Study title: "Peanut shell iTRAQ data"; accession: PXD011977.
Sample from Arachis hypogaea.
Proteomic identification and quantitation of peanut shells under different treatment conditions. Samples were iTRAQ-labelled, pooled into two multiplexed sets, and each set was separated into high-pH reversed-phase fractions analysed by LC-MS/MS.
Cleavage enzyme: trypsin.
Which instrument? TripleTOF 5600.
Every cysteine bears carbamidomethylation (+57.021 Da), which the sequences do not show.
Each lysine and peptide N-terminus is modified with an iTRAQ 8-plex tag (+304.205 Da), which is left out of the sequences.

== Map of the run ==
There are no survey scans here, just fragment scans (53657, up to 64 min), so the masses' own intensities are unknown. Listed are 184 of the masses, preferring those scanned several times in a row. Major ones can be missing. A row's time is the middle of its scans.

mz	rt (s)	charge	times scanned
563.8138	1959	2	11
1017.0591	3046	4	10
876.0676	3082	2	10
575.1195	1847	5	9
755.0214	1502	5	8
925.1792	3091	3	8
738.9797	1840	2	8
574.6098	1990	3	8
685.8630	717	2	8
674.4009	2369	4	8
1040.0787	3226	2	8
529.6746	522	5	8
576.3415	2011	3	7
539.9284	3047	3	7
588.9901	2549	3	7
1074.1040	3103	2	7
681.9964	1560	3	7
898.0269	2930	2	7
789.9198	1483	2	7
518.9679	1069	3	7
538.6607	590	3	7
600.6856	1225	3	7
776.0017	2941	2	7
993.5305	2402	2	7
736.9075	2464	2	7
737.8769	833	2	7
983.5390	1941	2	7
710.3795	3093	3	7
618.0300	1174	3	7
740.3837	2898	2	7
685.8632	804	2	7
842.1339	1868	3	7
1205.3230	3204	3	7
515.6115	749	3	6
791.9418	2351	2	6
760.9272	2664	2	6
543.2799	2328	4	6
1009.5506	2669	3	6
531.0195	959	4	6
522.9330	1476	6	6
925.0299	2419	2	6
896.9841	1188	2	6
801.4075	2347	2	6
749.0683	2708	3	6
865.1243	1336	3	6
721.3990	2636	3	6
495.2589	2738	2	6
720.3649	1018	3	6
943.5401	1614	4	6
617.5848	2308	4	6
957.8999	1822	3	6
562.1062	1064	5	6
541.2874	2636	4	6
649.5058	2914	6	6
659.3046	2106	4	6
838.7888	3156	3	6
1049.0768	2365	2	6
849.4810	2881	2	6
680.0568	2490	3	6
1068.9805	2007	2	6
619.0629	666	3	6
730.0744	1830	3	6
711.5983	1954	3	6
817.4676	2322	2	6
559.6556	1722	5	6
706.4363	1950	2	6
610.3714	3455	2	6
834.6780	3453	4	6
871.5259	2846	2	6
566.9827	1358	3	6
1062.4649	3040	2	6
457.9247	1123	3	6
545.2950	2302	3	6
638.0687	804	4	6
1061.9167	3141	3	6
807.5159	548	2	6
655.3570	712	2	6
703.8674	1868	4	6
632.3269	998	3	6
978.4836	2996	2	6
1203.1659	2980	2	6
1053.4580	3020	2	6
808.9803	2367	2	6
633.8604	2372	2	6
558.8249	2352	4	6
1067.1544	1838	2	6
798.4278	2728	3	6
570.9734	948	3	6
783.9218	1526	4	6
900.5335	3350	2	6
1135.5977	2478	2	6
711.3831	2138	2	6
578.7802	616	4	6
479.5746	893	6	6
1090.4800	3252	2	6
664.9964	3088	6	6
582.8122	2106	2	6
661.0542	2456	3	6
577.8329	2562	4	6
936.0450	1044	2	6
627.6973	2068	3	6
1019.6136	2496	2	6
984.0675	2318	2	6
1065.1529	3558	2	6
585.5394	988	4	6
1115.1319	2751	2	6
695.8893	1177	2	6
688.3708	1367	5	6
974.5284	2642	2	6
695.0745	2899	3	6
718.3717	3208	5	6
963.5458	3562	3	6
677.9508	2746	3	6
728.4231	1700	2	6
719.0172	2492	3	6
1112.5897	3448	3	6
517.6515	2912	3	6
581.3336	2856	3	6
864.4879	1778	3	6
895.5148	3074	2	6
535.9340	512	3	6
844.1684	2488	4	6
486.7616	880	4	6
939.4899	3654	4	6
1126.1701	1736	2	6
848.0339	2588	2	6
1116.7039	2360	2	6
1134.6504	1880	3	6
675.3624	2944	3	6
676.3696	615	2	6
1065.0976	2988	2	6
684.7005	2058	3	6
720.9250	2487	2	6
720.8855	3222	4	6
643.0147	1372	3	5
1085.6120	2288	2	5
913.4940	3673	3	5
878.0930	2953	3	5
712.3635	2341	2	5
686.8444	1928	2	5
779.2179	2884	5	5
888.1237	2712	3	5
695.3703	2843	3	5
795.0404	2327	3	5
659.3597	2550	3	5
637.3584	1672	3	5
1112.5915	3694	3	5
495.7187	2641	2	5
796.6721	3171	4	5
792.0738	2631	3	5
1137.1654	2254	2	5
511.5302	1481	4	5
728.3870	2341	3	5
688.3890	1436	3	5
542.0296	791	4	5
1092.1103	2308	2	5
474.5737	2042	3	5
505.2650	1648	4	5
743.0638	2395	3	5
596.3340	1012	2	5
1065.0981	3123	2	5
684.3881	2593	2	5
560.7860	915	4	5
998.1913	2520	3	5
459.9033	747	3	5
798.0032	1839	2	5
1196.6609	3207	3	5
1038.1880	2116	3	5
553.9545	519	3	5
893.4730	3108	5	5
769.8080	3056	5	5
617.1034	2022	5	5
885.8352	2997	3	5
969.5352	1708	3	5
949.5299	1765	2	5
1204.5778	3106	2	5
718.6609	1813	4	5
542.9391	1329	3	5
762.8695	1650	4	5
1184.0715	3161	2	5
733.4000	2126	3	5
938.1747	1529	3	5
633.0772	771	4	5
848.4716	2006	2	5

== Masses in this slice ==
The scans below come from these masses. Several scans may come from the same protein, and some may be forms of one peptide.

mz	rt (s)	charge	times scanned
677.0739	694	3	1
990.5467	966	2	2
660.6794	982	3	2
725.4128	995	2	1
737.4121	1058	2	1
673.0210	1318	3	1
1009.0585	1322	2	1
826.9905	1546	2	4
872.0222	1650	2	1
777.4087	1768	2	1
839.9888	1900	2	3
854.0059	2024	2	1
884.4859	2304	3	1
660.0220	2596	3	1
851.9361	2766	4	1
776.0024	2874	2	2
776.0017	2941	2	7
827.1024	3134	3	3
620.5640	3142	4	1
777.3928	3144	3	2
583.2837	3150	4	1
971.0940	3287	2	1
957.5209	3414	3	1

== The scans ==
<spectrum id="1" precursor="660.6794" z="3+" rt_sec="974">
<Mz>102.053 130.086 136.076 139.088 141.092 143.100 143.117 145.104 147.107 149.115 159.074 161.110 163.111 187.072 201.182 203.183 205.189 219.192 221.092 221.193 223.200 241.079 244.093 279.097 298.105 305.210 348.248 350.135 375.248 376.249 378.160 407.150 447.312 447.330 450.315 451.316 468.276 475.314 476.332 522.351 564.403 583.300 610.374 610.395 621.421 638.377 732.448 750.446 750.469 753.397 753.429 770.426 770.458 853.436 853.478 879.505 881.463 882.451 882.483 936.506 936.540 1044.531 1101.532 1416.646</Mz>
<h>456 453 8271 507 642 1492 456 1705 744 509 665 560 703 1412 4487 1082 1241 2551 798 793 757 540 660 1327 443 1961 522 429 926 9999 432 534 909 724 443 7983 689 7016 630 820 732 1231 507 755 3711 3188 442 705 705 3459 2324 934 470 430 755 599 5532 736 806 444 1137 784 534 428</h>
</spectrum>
Ions assigned: 451.316 [y1] | 564.403 [y2] | 621.421 [y3] | 750.469 [y4] | 879.505 [y5] | 936.540 [y6] | 376.249 [b1] | 475.314 [b2] | 638.377 [b3] | 753.397 [b4] | 881.463 [b5] | 1044.531 [b6] | 1101.532 [b7] | 1416.646 [b10] | 732.448 [y4-H2O] | 348.248 [a1] | 447.330 [a2] | 610.395 [a3] | 159.074 [internal GE-CO] | 187.072 [internal GE] | 221.092 [internal YG] | 244.093 [internal DQ] | 279.097 [internal YD] | 350.135 [internal YGE] | 102.053 [imm E] | 136.076 [imm Y] | 305.210 [tag ion]
Top hit: AVYDQYGEEGLK
Confidence: 0.99
From: J domain-containing protein (Ahy_A02g006731, A0A445EB96)

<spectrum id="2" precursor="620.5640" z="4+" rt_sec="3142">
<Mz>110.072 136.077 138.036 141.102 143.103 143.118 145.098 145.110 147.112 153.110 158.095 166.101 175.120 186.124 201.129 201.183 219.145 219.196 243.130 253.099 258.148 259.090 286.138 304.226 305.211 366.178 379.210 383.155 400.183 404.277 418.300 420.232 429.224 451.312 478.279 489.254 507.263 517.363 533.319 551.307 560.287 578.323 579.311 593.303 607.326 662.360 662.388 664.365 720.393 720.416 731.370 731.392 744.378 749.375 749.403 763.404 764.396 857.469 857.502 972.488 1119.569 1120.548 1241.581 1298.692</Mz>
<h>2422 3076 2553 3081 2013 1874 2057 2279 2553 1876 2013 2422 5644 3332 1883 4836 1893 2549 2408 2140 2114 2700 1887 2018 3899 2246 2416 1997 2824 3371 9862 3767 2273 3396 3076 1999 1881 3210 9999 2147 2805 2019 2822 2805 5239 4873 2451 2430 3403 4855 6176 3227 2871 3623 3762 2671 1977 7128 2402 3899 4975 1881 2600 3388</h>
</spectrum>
Ions assigned: 175.120 [y1] | 664.365 [y6] | 404.277 [b1] | 517.363 [b2] | 593.303 [b8²⁺] | 1298.692 [b9] | 158.095 [y1-NH3] | 110.072 [imm H] | 305.211 [tag ion]
Top hit: VITDHGEELMADTVLFATGR
Confidence: 0.90
From: a variant or close relative of Glutathione reductase (Ahy_A05g021745, A0A445CYF4)

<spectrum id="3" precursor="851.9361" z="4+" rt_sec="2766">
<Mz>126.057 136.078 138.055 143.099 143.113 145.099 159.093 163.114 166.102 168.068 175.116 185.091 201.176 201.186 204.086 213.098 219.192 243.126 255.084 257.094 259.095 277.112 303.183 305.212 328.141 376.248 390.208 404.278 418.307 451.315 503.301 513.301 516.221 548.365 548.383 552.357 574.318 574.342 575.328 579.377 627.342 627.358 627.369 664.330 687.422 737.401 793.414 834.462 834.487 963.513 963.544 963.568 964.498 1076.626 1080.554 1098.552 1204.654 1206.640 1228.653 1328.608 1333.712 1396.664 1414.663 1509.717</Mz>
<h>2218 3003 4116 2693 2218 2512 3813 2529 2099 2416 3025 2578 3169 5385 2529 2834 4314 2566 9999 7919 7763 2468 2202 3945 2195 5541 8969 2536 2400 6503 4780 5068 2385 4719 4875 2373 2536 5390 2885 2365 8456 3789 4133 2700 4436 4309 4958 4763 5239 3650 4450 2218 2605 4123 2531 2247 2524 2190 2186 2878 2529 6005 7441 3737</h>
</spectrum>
Ions assigned: 175.116 [y1] | 303.183 [y2] | 390.208 [y3] | 503.301 [y4] | 574.342 [y5] | 687.422 [y6] | 834.487 [y7] | 963.513 [y8] | 1076.626 [y9] | 1204.654 [y10] | 1333.712 [y11] | 376.248 [b1] | 513.301 [b2] | 627.358 [b3] | 1098.552 [b7] | 664.330 [b10²⁺] | 1414.663 [b11] | 737.401 [y13-H2O²⁺] | 793.414 [b5-H2O] | 1080.554 [b7-H2O] | 1396.664 [b11-H2O] | 1509.717 [b12-H2O] | 159.093 [imm W] | 305.212 [tag ion]
Top hit: AHNPSWTGGDSILADSGTEQLEFIALSQR
Confidence: 0.99
From: alpha-1,2-Mannosidase (Ahy_B09g094589, A0A444XBN3)

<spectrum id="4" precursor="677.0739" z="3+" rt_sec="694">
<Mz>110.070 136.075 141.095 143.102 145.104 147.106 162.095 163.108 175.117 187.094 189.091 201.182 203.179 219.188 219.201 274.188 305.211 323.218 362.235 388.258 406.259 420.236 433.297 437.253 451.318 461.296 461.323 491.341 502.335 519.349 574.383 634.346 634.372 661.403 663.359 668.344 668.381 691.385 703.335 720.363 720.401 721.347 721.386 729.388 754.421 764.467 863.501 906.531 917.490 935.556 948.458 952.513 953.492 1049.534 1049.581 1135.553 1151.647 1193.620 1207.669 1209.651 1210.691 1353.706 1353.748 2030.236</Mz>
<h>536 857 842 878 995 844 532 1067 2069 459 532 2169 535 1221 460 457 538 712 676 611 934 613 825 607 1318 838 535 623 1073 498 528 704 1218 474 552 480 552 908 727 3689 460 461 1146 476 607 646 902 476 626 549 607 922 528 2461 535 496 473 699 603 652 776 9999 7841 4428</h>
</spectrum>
Ions assigned: 175.117 [y1] | 502.335 [y4] | 754.421 [y6] | 952.513 [y8] | 362.235 [b1] | 461.296 [b2] | 574.383 [b3] | 764.467 [b9²⁺] | 110.070 [imm H] | 305.211 [tag ion]
Top hit: GVLAKPTHDTIIR
Confidence: 0.90
From: Ornithine aminotransferase (Ahy_B03g061880, A0A444ZSD1)

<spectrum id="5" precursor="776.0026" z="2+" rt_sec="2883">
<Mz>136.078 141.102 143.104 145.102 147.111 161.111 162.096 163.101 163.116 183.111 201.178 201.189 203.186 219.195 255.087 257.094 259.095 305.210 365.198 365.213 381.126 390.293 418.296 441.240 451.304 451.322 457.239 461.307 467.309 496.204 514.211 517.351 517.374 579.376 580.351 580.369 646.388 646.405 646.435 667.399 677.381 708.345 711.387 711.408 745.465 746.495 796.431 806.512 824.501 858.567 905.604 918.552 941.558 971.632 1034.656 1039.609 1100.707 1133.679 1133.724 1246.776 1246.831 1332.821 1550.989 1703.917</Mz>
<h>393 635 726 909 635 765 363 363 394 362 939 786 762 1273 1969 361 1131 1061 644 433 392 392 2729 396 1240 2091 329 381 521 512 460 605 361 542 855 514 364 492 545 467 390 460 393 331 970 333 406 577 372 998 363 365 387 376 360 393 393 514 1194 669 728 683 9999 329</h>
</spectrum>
Ions assigned: 451.322 [y1] | 580.369 [y2] | 905.604 [y5] | 1034.656 [y6] | 1133.724 [y7] | 418.296 [b1] | 517.374 [b2] | 646.405 [b3] | 745.465 [b4] | 858.567 [b5] | 971.632 [b6] | 1100.707 [b7]
Top hit: IVEVLLEK
Confidence: 0.99
From: AAA+ ATPase domain-containing protein (Ahy_A03g010386, A0A445DM32)

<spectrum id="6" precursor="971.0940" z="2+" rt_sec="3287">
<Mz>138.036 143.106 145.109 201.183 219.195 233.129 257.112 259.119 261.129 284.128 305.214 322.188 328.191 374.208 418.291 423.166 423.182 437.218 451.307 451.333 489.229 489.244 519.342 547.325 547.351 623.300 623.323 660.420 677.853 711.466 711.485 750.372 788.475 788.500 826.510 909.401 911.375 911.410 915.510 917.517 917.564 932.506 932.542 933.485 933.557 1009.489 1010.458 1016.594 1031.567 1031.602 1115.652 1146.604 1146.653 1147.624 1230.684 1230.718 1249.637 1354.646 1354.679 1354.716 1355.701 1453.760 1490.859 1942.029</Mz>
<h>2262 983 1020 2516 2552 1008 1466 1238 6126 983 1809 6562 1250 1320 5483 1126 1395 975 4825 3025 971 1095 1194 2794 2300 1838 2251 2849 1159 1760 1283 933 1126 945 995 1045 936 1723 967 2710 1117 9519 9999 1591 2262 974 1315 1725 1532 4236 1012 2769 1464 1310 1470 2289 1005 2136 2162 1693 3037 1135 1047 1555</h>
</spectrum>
Ions assigned: 451.307 [y1] | 711.466 [y3] | 418.291 [b1] | 660.420 [b3] | 788.475 [b4] | 917.517 [b5] | 1016.594 [b6] | 1115.652 [b7] | 1230.684 [b8] | 1490.859 [b10] | 519.342 [a2]
Top hit: LELQEVVDFLK
Confidence: 0.99
From: Uncharacterized protein (Ahy_B06g079784, A0A444YG83)

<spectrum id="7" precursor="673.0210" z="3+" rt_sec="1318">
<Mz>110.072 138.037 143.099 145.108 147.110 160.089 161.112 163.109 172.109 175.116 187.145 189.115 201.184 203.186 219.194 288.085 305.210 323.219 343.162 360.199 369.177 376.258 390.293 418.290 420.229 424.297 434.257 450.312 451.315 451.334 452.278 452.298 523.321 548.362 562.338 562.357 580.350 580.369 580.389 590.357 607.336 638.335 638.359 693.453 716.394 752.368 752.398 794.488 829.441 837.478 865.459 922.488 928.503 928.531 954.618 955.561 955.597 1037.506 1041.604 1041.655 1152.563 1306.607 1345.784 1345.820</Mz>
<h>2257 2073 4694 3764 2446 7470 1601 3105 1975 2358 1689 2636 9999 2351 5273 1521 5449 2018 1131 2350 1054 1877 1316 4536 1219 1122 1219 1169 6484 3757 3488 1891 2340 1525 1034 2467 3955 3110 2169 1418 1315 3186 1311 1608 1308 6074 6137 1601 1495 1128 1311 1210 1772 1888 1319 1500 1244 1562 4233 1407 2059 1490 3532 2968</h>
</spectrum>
Ions assigned: 451.315 [y1] | 580.369 [y2] | 693.453 [y3] | 794.488 [y4] | 452.278 [b1] | 523.321 [b2] | 638.335 [b3] | 752.398 [b4] | 865.459 [b5] | 922.488 [b6] | 1037.506 [b7] | 1152.563 [b8] | 562.357 [y2-H2O] | 1306.607 [b10-H2O] | 837.478 [a5] | 343.162 [internal DNL] | 305.210 [tag ion]
Top hit: FADNLGDDATIEK
Confidence: 0.99
From: PsbP C-terminal domain-containing protein (Ahy_A08g038125, A0A445BSX2)

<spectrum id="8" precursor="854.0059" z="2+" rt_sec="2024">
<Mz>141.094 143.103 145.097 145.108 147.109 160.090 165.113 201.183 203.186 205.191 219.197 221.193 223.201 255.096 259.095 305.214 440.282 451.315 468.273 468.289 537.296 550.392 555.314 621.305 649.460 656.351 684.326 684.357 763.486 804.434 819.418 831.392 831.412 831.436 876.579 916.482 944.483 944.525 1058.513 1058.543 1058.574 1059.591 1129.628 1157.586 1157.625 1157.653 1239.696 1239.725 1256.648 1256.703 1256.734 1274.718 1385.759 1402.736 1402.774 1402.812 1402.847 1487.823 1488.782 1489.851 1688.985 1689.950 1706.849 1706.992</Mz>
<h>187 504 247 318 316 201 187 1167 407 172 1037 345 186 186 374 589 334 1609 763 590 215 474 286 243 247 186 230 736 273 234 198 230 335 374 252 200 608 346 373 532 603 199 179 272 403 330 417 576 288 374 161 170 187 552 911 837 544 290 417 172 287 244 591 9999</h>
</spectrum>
Ions assigned: 451.315 [y1] | 550.392 [y2] | 649.460 [y3] | 763.486 [y4] | 876.579 [y5] | 1239.725 [y8] | 468.273 [b1] | 555.314 [b2] | 684.357 [b3] | 831.412 [b4] | 1058.543 [b6] | 1157.625 [b7] | 1256.703 [b8] | 537.296 [b2-H2O] | 440.282 [a1] | 656.351 [a3] | 1706.992 [p] | 305.214 [tag ion]
Top hit: YSEFLNVVK
Confidence: 0.99
From: Uncharacterized protein (Ahy_B06g079784, A0A444YG83)

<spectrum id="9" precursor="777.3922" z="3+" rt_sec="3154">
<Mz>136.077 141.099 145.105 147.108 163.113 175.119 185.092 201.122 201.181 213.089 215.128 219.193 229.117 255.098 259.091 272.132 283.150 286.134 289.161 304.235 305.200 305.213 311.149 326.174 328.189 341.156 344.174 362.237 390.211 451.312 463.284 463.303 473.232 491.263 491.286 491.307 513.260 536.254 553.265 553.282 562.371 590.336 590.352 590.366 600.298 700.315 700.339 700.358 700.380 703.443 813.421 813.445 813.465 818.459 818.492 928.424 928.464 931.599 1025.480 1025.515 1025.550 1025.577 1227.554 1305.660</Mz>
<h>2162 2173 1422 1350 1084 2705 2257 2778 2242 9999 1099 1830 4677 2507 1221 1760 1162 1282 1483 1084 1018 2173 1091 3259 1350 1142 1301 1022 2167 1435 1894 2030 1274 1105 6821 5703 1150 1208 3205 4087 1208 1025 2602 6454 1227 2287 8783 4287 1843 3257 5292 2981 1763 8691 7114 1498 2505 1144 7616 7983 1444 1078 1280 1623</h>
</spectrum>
Ions assigned: 175.119 [y1] | 289.161 [y2] | 390.211 [y3] | 553.265 [y4] | 700.339 [y5] | 813.421 [y6] | 928.464 [y7] | 1025.515 [y8] | 513.260 [y8²⁺] | 1227.554 [y10] | 700.315 [y12²⁺] | 491.286 [b1] | 590.366 [b2] | 703.443 [b3] | 818.459 [b4] | 1305.660 [b9] | 272.132 [y2-NH3] | 536.254 [y4-NH3] | 463.303 [a1] | 562.371 [a2] | 201.122 [internal LD-CO] | 229.117 [internal LD] | 328.189 [internal VLD] | 136.077 [imm Y] | 305.213 [tag ion]
Top hit: WVLDIGDSDPDIFYTNR
Confidence: 0.99
From: a variant or close relative of Beta-amylase (Ahy_B03g067031, A0A445A5U4)

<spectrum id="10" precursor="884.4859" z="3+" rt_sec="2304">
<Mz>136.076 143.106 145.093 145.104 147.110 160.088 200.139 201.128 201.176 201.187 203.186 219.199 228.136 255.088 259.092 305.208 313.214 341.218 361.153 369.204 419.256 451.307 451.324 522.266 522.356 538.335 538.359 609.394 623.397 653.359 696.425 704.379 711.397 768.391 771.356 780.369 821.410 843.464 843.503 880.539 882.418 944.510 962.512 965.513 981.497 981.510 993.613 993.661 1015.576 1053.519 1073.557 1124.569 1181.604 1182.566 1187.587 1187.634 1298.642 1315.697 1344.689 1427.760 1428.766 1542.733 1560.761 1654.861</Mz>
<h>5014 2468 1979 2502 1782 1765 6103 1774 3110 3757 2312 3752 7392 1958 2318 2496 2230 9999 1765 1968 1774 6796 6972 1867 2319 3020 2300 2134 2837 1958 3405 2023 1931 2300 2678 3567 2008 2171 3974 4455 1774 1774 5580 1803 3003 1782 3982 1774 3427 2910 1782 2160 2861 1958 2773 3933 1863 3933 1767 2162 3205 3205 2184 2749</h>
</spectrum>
Ions assigned: 451.324 [y1] | 522.356 [y2] | 623.397 [y3] | 880.539 [y6] | 993.613 [y7] | 419.256 [b1] | 653.359 [b3] | 768.391 [b4] | 882.418 [b5] | 981.497 [b6] | 538.335 [y8-NH3²⁺] | 136.076 [imm Y]
Top hit: NYADNVAEYNTVLGSLTAK
Confidence: 0.99
From: Uncharacterized protein (Ahy_A10g047235, A0A445B242)

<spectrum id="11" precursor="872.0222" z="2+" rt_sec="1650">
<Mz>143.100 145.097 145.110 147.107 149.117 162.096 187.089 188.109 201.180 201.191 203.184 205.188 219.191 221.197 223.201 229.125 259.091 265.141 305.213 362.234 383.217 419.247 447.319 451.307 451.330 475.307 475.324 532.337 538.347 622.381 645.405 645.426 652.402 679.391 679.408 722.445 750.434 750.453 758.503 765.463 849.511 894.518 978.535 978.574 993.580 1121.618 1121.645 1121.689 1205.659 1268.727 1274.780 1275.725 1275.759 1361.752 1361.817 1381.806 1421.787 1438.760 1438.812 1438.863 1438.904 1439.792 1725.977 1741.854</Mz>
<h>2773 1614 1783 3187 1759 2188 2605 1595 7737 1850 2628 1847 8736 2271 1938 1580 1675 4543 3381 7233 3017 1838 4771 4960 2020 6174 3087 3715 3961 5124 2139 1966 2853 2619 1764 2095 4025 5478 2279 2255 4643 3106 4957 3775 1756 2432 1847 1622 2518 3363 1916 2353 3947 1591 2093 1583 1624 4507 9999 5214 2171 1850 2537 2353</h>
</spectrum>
Ions assigned: 538.347 [y2] | 652.402 [y3] | 765.463 [y4] | 894.518 [y5] | 993.580 [y6] | 1121.645 [y8] | 1268.727 [y9] | 1381.806 [y10] | 362.234 [b1] | 475.324 [b2] | 622.381 [b3] | 679.408 [b4] | 750.453 [b5] | 849.511 [b6] | 978.574 [b7] | 447.319 [a2] | 305.213 [tag ion]
Top hit: GLFGAVELNSK
Confidence: 0.99
From: Ornithine aminotransferase (Ahy_B03g061880, A0A444ZSD1)

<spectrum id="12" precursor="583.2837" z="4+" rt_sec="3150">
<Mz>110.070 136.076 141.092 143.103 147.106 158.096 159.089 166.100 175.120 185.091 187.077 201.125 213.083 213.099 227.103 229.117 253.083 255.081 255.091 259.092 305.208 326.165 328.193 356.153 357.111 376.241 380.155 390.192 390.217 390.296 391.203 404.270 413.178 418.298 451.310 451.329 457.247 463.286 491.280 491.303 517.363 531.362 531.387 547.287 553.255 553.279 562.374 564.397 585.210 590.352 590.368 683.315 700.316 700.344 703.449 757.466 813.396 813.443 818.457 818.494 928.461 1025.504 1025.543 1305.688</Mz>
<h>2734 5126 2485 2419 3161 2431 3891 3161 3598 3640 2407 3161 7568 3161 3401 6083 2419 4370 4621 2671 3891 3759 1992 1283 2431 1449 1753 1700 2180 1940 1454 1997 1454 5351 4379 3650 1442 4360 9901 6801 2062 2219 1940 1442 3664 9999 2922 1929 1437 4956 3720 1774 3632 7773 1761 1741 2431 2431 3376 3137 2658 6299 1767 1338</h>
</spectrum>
Same neutral mass as scan 9, at another charge and at about the same time. Shared peaks include that scan's b9, y1, y3, y4, y5, y7, y8 and y12²⁺.
Ions assigned: 175.120 [y1] | 390.217 [y3] | 553.279 [y4] | 700.344 [y5] | 813.443 [y6] | 928.461 [y7] | 1025.504 [y8] | 700.316 [y12²⁺] | 491.303 [b1] | 590.368 [b2] | 703.449 [b3] | 818.457 [b4] | 1305.688 [b9] | 158.096 [y1-NH3] | 683.315 [y5-NH3] | 562.374 [a2] | 136.076 [imm Y] | 159.089 [imm W]
Top hit: WVLDIGDSDPDIFYTNR
Confidence: 0.99
From: a variant or close relative of Beta-amylase (Ahy_B03g067031, A0A445A5U4)

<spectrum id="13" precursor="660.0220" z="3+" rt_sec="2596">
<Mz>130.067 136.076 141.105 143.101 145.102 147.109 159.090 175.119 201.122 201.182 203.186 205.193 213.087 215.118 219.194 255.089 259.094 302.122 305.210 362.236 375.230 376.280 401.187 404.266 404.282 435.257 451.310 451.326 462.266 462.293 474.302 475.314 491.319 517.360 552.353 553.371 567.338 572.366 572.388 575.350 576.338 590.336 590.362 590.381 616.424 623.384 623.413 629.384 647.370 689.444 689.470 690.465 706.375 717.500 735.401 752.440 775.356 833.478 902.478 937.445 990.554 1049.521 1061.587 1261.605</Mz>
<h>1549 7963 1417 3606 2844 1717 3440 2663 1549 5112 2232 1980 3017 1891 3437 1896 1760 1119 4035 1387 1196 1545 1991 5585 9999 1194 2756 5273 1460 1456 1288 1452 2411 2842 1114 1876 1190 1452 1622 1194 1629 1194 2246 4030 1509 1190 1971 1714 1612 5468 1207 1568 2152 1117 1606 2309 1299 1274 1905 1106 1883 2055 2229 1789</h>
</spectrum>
Ions assigned: 175.119 [y1] | 375.230 [y3] | 462.266 [y4] | 575.350 [y5] | 1049.521 [y9] | 1261.605 [y11] | 404.282 [b1] | 517.360 [b2] | 616.424 [b3] | 376.280 [a1] | 305.210 [tag ion]
Top hit: VIVTPDIDDMISVTR
Confidence: 0.99
From: Uncharacterized protein (Ahy_A04g017355, A0A445DAT3)
Looks chimeric with: VSVVWDAYEATK (3+, m/z 659.36): 590.381 [b3] | 689.444 [b4] | 752.440 [y4] | 990.554 [b6] | 1061.587 [b7]

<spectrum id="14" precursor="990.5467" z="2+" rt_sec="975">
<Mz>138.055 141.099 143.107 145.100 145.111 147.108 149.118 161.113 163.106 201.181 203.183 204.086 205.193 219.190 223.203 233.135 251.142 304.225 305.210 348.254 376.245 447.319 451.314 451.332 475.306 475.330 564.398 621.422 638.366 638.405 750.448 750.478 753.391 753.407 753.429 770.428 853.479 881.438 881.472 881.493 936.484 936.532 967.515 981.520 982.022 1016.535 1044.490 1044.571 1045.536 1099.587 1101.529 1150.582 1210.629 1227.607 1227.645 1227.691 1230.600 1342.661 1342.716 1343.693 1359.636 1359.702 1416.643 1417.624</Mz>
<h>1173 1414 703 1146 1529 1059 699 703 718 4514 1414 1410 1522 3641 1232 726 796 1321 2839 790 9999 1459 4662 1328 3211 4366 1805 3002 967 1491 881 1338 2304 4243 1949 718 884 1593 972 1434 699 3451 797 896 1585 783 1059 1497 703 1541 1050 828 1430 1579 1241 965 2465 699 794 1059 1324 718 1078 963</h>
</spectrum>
The same neutral mass as scan 1, at another charge and at about the same time. Recurring here: scan 1's b4, b5, b10, y1, y2, y3, y4 and y6.
Ions assigned: 451.314 [y1] | 564.398 [y2] | 621.422 [y3] | 750.478 [y4] | 936.532 [y6] | 1099.587 [y7] | 1227.645 [y8] | 1342.661 [y9] | 376.245 [b1] | 753.407 [b4] | 881.472 [b5] | 1230.600 [b8] | 1359.636 [b9] | 1416.643 [b10] | 1210.629 [y8-NH3] | 348.254 [a1] | 447.319 [a2] | 981.520 [p-H2O²⁺] | 982.022 [p-NH3²⁺] | 305.210 [tag ion]
Top hit: AVYDQYGEEGLK
Confidence: 0.99
From: J domain-containing protein (Ahy_A02g006731, A0A445EB96)

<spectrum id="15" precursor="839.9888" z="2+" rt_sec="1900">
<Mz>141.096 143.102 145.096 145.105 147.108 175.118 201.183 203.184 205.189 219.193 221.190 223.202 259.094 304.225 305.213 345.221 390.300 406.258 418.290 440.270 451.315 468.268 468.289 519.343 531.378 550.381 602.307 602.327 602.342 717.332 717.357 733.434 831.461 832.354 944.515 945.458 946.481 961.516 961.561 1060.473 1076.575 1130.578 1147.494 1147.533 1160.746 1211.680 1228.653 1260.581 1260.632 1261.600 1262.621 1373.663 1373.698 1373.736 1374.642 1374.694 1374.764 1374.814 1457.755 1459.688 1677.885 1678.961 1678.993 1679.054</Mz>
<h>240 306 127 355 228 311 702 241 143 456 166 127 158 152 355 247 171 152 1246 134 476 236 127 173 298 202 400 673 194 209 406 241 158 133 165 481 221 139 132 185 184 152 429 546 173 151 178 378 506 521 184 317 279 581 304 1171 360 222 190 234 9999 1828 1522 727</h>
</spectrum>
Ions assigned: 451.315 [y1] | 550.381 [y2] | 1211.680 [y8] | 468.268 [b1] | 944.515 [b5] | 1228.653 [b8] | 440.270 [a1] | 831.461 [p-NH3²⁺]
Top hit: YSEFLNAVK
Confidence: 0.90
From: a variant or close relative of Uncharacterized protein (Ahy_B06g079784, A0A444YG83)
Looks chimeric with: LLSDIDDQEGLR (2+, m/z 839.46): 175.118 [y1] | 345.221 [y3] | 531.378 [b2] | 733.434 [b4] | 945.458 [y8] | 1076.575 [b7]

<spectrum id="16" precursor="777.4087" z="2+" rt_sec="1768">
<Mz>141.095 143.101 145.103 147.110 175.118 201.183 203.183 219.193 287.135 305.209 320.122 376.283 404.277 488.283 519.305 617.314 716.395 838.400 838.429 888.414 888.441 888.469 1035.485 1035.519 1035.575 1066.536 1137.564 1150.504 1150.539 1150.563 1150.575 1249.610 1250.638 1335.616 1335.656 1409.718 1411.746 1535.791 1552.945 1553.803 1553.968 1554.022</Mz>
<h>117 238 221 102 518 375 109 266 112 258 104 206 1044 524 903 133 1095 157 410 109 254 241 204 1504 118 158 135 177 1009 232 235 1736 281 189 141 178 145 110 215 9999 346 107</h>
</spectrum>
Ions assigned: 175.118 [y1] | 488.283 [y4] | 617.314 [y5] | 716.395 [y6] | 888.441 [y8] | 1035.519 [y9] | 1150.539 [y10] | 404.277 [b1] | 519.305 [b2] | 838.429 [b5] | 1066.536 [b7] | 1137.564 [b8] | 1250.638 [b9] | 287.135 [y2-NH3] | 376.283 [a1] | 1553.803 [p] | 320.122 [internal DFG]
Top hit: VDFGDVEALER
Confidence: 0.99
From: Ornithine aminotransferase (Ahy_B03g061880, A0A444ZSD1)

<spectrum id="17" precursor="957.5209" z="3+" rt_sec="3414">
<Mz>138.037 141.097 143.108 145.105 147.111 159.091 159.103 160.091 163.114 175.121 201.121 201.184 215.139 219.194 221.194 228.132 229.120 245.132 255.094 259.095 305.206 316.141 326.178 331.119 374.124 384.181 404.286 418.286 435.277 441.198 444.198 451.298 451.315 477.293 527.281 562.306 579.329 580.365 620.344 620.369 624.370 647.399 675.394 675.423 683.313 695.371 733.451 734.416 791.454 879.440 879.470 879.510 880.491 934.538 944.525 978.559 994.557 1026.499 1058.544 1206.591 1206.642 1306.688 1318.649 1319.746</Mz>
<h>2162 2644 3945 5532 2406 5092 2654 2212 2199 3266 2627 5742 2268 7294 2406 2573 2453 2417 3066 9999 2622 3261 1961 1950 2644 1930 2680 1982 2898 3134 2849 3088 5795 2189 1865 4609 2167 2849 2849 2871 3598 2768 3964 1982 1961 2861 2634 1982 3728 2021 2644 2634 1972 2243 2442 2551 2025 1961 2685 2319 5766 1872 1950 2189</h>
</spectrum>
Ions assigned: 175.121 [y1] | 435.277 [y3] | 879.470 [y7] | 1206.642 [y10] | 675.394 [b3] | 647.399 [a3]
Top hit: EQLPPLPENVDQPMVTLDDLFR
Confidence: 0.90
From: SAP domain-containing protein (Ahy_A03g011919, A0A445DS31)

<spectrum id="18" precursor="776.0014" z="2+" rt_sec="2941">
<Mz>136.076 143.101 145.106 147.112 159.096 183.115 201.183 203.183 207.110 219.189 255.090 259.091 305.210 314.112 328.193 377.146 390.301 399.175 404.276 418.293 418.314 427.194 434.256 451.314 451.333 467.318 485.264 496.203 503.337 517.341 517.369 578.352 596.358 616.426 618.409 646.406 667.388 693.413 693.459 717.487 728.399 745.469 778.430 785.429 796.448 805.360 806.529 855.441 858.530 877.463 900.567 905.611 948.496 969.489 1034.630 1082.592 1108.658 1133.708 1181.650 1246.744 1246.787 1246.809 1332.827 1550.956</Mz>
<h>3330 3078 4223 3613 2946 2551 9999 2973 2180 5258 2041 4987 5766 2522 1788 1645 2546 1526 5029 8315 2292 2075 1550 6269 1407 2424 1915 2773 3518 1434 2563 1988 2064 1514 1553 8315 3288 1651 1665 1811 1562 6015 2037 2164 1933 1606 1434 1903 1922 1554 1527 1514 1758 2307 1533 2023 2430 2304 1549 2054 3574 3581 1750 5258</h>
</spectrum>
The same precursor as scan 5. The peaks in common include scan 5's b1, b2, b3, b4, y1, y5 and y7.
Ions assigned: 451.314 [y1] | 806.529 [y4] | 905.611 [y5] | 1034.630 [y6] | 1133.708 [y7] | 418.293 [b1] | 517.369 [b2] | 646.406 [b3] | 745.469 [b4] | 390.301 [a1] | 618.409 [a3] | 305.210 [tag ion]
Top hit: IVEVLLEK
Confidence: 0.99
From: AAA+ ATPase domain-containing protein (Ahy_A03g010386, A0A445DM32)

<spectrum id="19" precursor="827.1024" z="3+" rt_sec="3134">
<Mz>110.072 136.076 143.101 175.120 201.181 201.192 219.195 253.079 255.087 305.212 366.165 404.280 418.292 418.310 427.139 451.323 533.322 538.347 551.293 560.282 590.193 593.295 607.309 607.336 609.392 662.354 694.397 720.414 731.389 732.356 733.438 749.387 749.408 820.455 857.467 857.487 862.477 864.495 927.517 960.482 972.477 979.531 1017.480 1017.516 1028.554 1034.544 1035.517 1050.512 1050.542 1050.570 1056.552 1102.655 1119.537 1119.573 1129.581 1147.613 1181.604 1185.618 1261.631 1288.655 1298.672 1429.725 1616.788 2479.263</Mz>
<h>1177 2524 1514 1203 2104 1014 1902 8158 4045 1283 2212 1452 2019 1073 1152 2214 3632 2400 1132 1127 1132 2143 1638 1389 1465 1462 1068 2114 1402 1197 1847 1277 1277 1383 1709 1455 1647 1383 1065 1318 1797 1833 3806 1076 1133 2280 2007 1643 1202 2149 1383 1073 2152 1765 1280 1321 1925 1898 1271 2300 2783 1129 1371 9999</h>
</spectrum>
Same neutral mass as scan 2, at another charge and at about the same time. Shared peaks include scan 2's b1, b8²⁺, b9 and y1.
Ions assigned: 175.120 [y1] | 551.293 [y5] | 864.495 [y8] | 979.531 [y9] | 1050.570 [y10] | 1181.604 [y11] | 404.280 [b1] | 733.438 [b4] | 927.517 [b6] | 1056.552 [b7] | 1185.618 [b8] | 593.295 [b8²⁺] | 1298.672 [b9] | 1429.725 [b10] | 2479.263 [p] | 110.072 [imm H] | 305.212 [tag ion]
Top hit: VITDHGEELMADTVLFATGR
Confidence: 0.99
From: a variant or close relative of Glutathione reductase (Ahy_A05g021745, A0A445CYF4)

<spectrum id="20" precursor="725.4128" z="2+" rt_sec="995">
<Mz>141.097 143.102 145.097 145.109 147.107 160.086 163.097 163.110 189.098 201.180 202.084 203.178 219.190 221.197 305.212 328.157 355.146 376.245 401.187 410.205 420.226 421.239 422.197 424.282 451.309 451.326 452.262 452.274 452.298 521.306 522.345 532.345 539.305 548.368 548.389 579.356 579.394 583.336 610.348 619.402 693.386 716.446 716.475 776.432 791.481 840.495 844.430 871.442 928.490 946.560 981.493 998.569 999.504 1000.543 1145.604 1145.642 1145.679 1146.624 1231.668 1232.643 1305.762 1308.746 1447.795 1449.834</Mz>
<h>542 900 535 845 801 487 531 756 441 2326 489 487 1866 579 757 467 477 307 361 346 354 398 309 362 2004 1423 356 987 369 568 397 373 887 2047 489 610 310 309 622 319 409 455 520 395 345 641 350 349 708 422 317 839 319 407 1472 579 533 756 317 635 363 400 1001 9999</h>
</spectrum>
Ions assigned: 451.326 [y1] | 840.495 [y5] | 998.569 [y7] | 452.274 [b1] | 539.305 [b2] | 610.348 [b3] | 928.490 [b6] | 999.504 [b7] | 521.306 [b2-H2O] | 981.493 [b7-H2O] | 424.282 [a1] | 1449.834 [p] | 305.212 [tag ion]
Top hit: FSANFGAK
Confidence: 0.95
From: Glutathione reductase (Ahy_A05g021745, A0A445CYF4)

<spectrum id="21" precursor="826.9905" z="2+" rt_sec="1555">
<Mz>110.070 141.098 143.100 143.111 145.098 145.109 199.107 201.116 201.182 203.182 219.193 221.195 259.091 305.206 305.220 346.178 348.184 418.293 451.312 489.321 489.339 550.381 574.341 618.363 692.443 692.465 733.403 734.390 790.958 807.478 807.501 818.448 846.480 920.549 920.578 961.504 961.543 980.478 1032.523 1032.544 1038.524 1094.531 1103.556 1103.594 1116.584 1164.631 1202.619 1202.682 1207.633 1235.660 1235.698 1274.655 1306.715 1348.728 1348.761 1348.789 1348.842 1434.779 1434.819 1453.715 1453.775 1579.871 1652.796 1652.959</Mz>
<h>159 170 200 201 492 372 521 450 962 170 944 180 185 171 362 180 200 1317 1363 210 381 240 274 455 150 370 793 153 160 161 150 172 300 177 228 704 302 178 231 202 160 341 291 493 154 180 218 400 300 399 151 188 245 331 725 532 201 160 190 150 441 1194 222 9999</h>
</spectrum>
Ions assigned: 451.312 [y1] | 550.381 [y2] | 692.465 [y4] | 807.478 [y5] | 920.578 [y6] | 1164.631 [y8] | 1235.660 [y9] | 418.293 [b1] | 489.339 [b2] | 618.363 [b3] | 733.403 [b4] | 846.480 [b5] | 961.504 [b6] | 1032.544 [b7] | 1103.594 [b8] | 1652.959 [p]
Top hit: LAEDIDAAVK
Confidence: 0.99
From: AAA+ ATPase domain-containing protein (Ahy_A03g010386, A0A445DM32)

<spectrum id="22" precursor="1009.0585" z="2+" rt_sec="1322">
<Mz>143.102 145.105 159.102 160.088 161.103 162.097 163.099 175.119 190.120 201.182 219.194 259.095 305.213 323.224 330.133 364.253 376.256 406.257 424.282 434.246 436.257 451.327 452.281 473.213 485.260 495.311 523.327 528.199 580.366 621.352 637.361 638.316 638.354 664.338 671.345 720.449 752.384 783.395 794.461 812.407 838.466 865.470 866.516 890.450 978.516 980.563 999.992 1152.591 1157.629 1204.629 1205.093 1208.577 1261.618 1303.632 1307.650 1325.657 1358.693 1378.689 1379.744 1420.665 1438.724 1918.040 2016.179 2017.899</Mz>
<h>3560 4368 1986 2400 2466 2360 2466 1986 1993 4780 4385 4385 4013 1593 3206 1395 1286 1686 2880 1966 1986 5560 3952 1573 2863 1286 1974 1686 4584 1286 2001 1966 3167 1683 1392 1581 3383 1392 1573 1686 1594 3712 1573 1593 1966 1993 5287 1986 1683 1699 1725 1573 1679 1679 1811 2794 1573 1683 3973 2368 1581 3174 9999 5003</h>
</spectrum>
Same neutral mass as scan 7, in a different charge state and at about the same time. The peaks in common include scan 7's b1, b2, b4, b5, y1 and y2.
Ions assigned: 451.327 [y1] | 580.366 [y2] | 980.563 [y6] | 1152.591 [y8] | 1379.744 [y10] | 783.395 [y12²⁺] | 452.281 [b1] | 523.327 [b2] | 638.354 [b3] | 752.384 [b4] | 865.470 [b5] | 1420.665 [b11-NH3] | 424.282 [a1] | 305.213 [tag ion]
Top hit: FADNLGDDATIEK
Confidence: 0.99
From: PsbP C-terminal domain-containing protein (Ahy_A08g038125, A0A445BSX2)

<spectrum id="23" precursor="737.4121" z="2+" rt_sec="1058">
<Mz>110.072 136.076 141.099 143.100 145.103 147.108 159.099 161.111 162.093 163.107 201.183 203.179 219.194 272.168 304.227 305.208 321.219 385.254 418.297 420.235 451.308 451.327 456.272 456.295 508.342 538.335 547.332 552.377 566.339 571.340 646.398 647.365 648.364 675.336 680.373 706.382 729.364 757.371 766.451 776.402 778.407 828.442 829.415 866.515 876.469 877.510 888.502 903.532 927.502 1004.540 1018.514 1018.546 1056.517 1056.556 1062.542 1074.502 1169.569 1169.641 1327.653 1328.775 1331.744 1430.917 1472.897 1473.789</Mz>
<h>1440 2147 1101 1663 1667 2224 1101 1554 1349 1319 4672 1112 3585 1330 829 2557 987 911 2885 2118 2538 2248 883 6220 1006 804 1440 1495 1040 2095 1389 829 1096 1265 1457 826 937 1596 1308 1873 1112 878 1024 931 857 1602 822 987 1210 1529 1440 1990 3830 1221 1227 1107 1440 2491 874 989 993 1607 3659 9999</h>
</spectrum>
Ions assigned: 272.168 [y2] | 385.254 [y3] | 456.295 [y4] | 757.371 [y7] | 927.502 [y9] | 1056.517 [y10] | 418.297 [b1] | 547.332 [b2] | 646.398 [b3] | 1018.546 [b7] | 305.208 [tag ion]
Top hit: IEVAGEN(deam)ALPR
Confidence: 0.99
From: Beta-amylase (Ahy_B03g067031, A0A445A5U4)

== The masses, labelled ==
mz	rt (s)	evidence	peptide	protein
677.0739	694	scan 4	GVLAKPTHDTIIR	Ornithine aminotransferase (A0A444ZSD1)
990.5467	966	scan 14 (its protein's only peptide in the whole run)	AVYDQYGEEGLK	J domain-containing protein (A0A445EB96) (rests on one peptide)
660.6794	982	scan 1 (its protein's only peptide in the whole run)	AVYDQYGEEGLK	J domain-containing protein (A0A445EB96) (rests on one peptide)
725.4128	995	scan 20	FSANFGAK	Glutathione reductase (A0A445CYF4)
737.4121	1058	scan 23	IEVAGEN(deam)ALPR	Beta-amylase (A0A445A5U4)
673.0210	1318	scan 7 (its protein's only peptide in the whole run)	FADNLGDDATIEK	PsbP C-terminal domain-containing protein (A0A445BSX2) (rests on one peptide)
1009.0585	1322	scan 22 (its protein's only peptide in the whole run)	FADNLGDDATIEK	PsbP C-terminal domain-containing protein (A0A445BSX2) (rests on one peptide)
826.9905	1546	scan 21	LAEDIDAAVK	AAA+ ATPase domain-containing protein (A0A445DM32)
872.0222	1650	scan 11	GLFGAVELNSK	Ornithine aminotransferase (A0A444ZSD1)
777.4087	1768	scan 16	VDFGDVEALER	Ornithine aminotransferase (A0A444ZSD1)
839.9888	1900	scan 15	YSEFLNAVK	a variant or close relative of Uncharacterized protein (A0A444YG83)
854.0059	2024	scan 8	YSEFLNVVK	Uncharacterized protein (A0A444YG83)
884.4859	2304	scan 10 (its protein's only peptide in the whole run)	NYADNVAEYNTVLGSLTAK	Uncharacterized protein (A0A445B242) (rests on one peptide)
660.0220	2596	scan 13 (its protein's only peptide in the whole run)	VIVTPDIDDMISVTR	Uncharacterized protein (A0A445DAT3) (rests on one peptide)
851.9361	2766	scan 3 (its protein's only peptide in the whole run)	AHNPSWTGGDSILADSGTEQLEFIALSQR	alpha-1,2-Mannosidase (A0A444XBN3) (rests on one peptide)
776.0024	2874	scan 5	IVEVLLEK	AAA+ ATPase domain-containing protein (A0A445DM32)
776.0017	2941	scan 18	IVEVLLEK	AAA+ ATPase domain-containing protein (A0A445DM32)
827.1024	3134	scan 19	VITDHGEELMADTVLFATGR	a variant or close relative of Glutathione reductase (A0A445CYF4)
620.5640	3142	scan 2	VITDHGEELMADTVLFATGR	a variant or close relative of Glutathione reductase (A0A445CYF4)
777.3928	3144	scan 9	WVLDIGDSDPDIFYTNR	a variant or close relative of Beta-amylase (A0A445A5U4)
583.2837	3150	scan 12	WVLDIGDSDPDIFYTNR	a variant or close relative of Beta-amylase (A0A445A5U4)
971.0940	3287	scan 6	LELQEVVDFLK	Uncharacterized protein (A0A444YG83)
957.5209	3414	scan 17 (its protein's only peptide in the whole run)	EQLPPLPENVDQPMVTLDDLFR	SAP domain-containing protein (A0A445DS31) (rests on one peptide)

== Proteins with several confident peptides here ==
- Scans 2, 19 and 20: 2 peptides of Glutathione reductase (Ahy_A05g021745, A0A445CYF4) or of its close relatives.
- Scans 4, 11 and 16: 3 peptides of Ornithine aminotransferase (Ahy_B03g061880, A0A444ZSD1). These scans cover residues 201-211, 374-384 and 402-414 of its 472 residues.
- Scans 5, 18 and 21: 2 peptides of AAA+ ATPase domain-containing protein (Ahy_A03g010386, A0A445DM32). These scans cover residues 626-635 and 659-666 of its 700 residues.
- Scans 6, 8 and 15: 3 peptides of Uncharacterized protein (Ahy_B06g079784, A0A444YG83) or of its close relatives.
- Scans 9, 12 and 23: 2 peptides of Beta-amylase (Ahy_B03g067031, A0A445A5U4) or of its close relatives.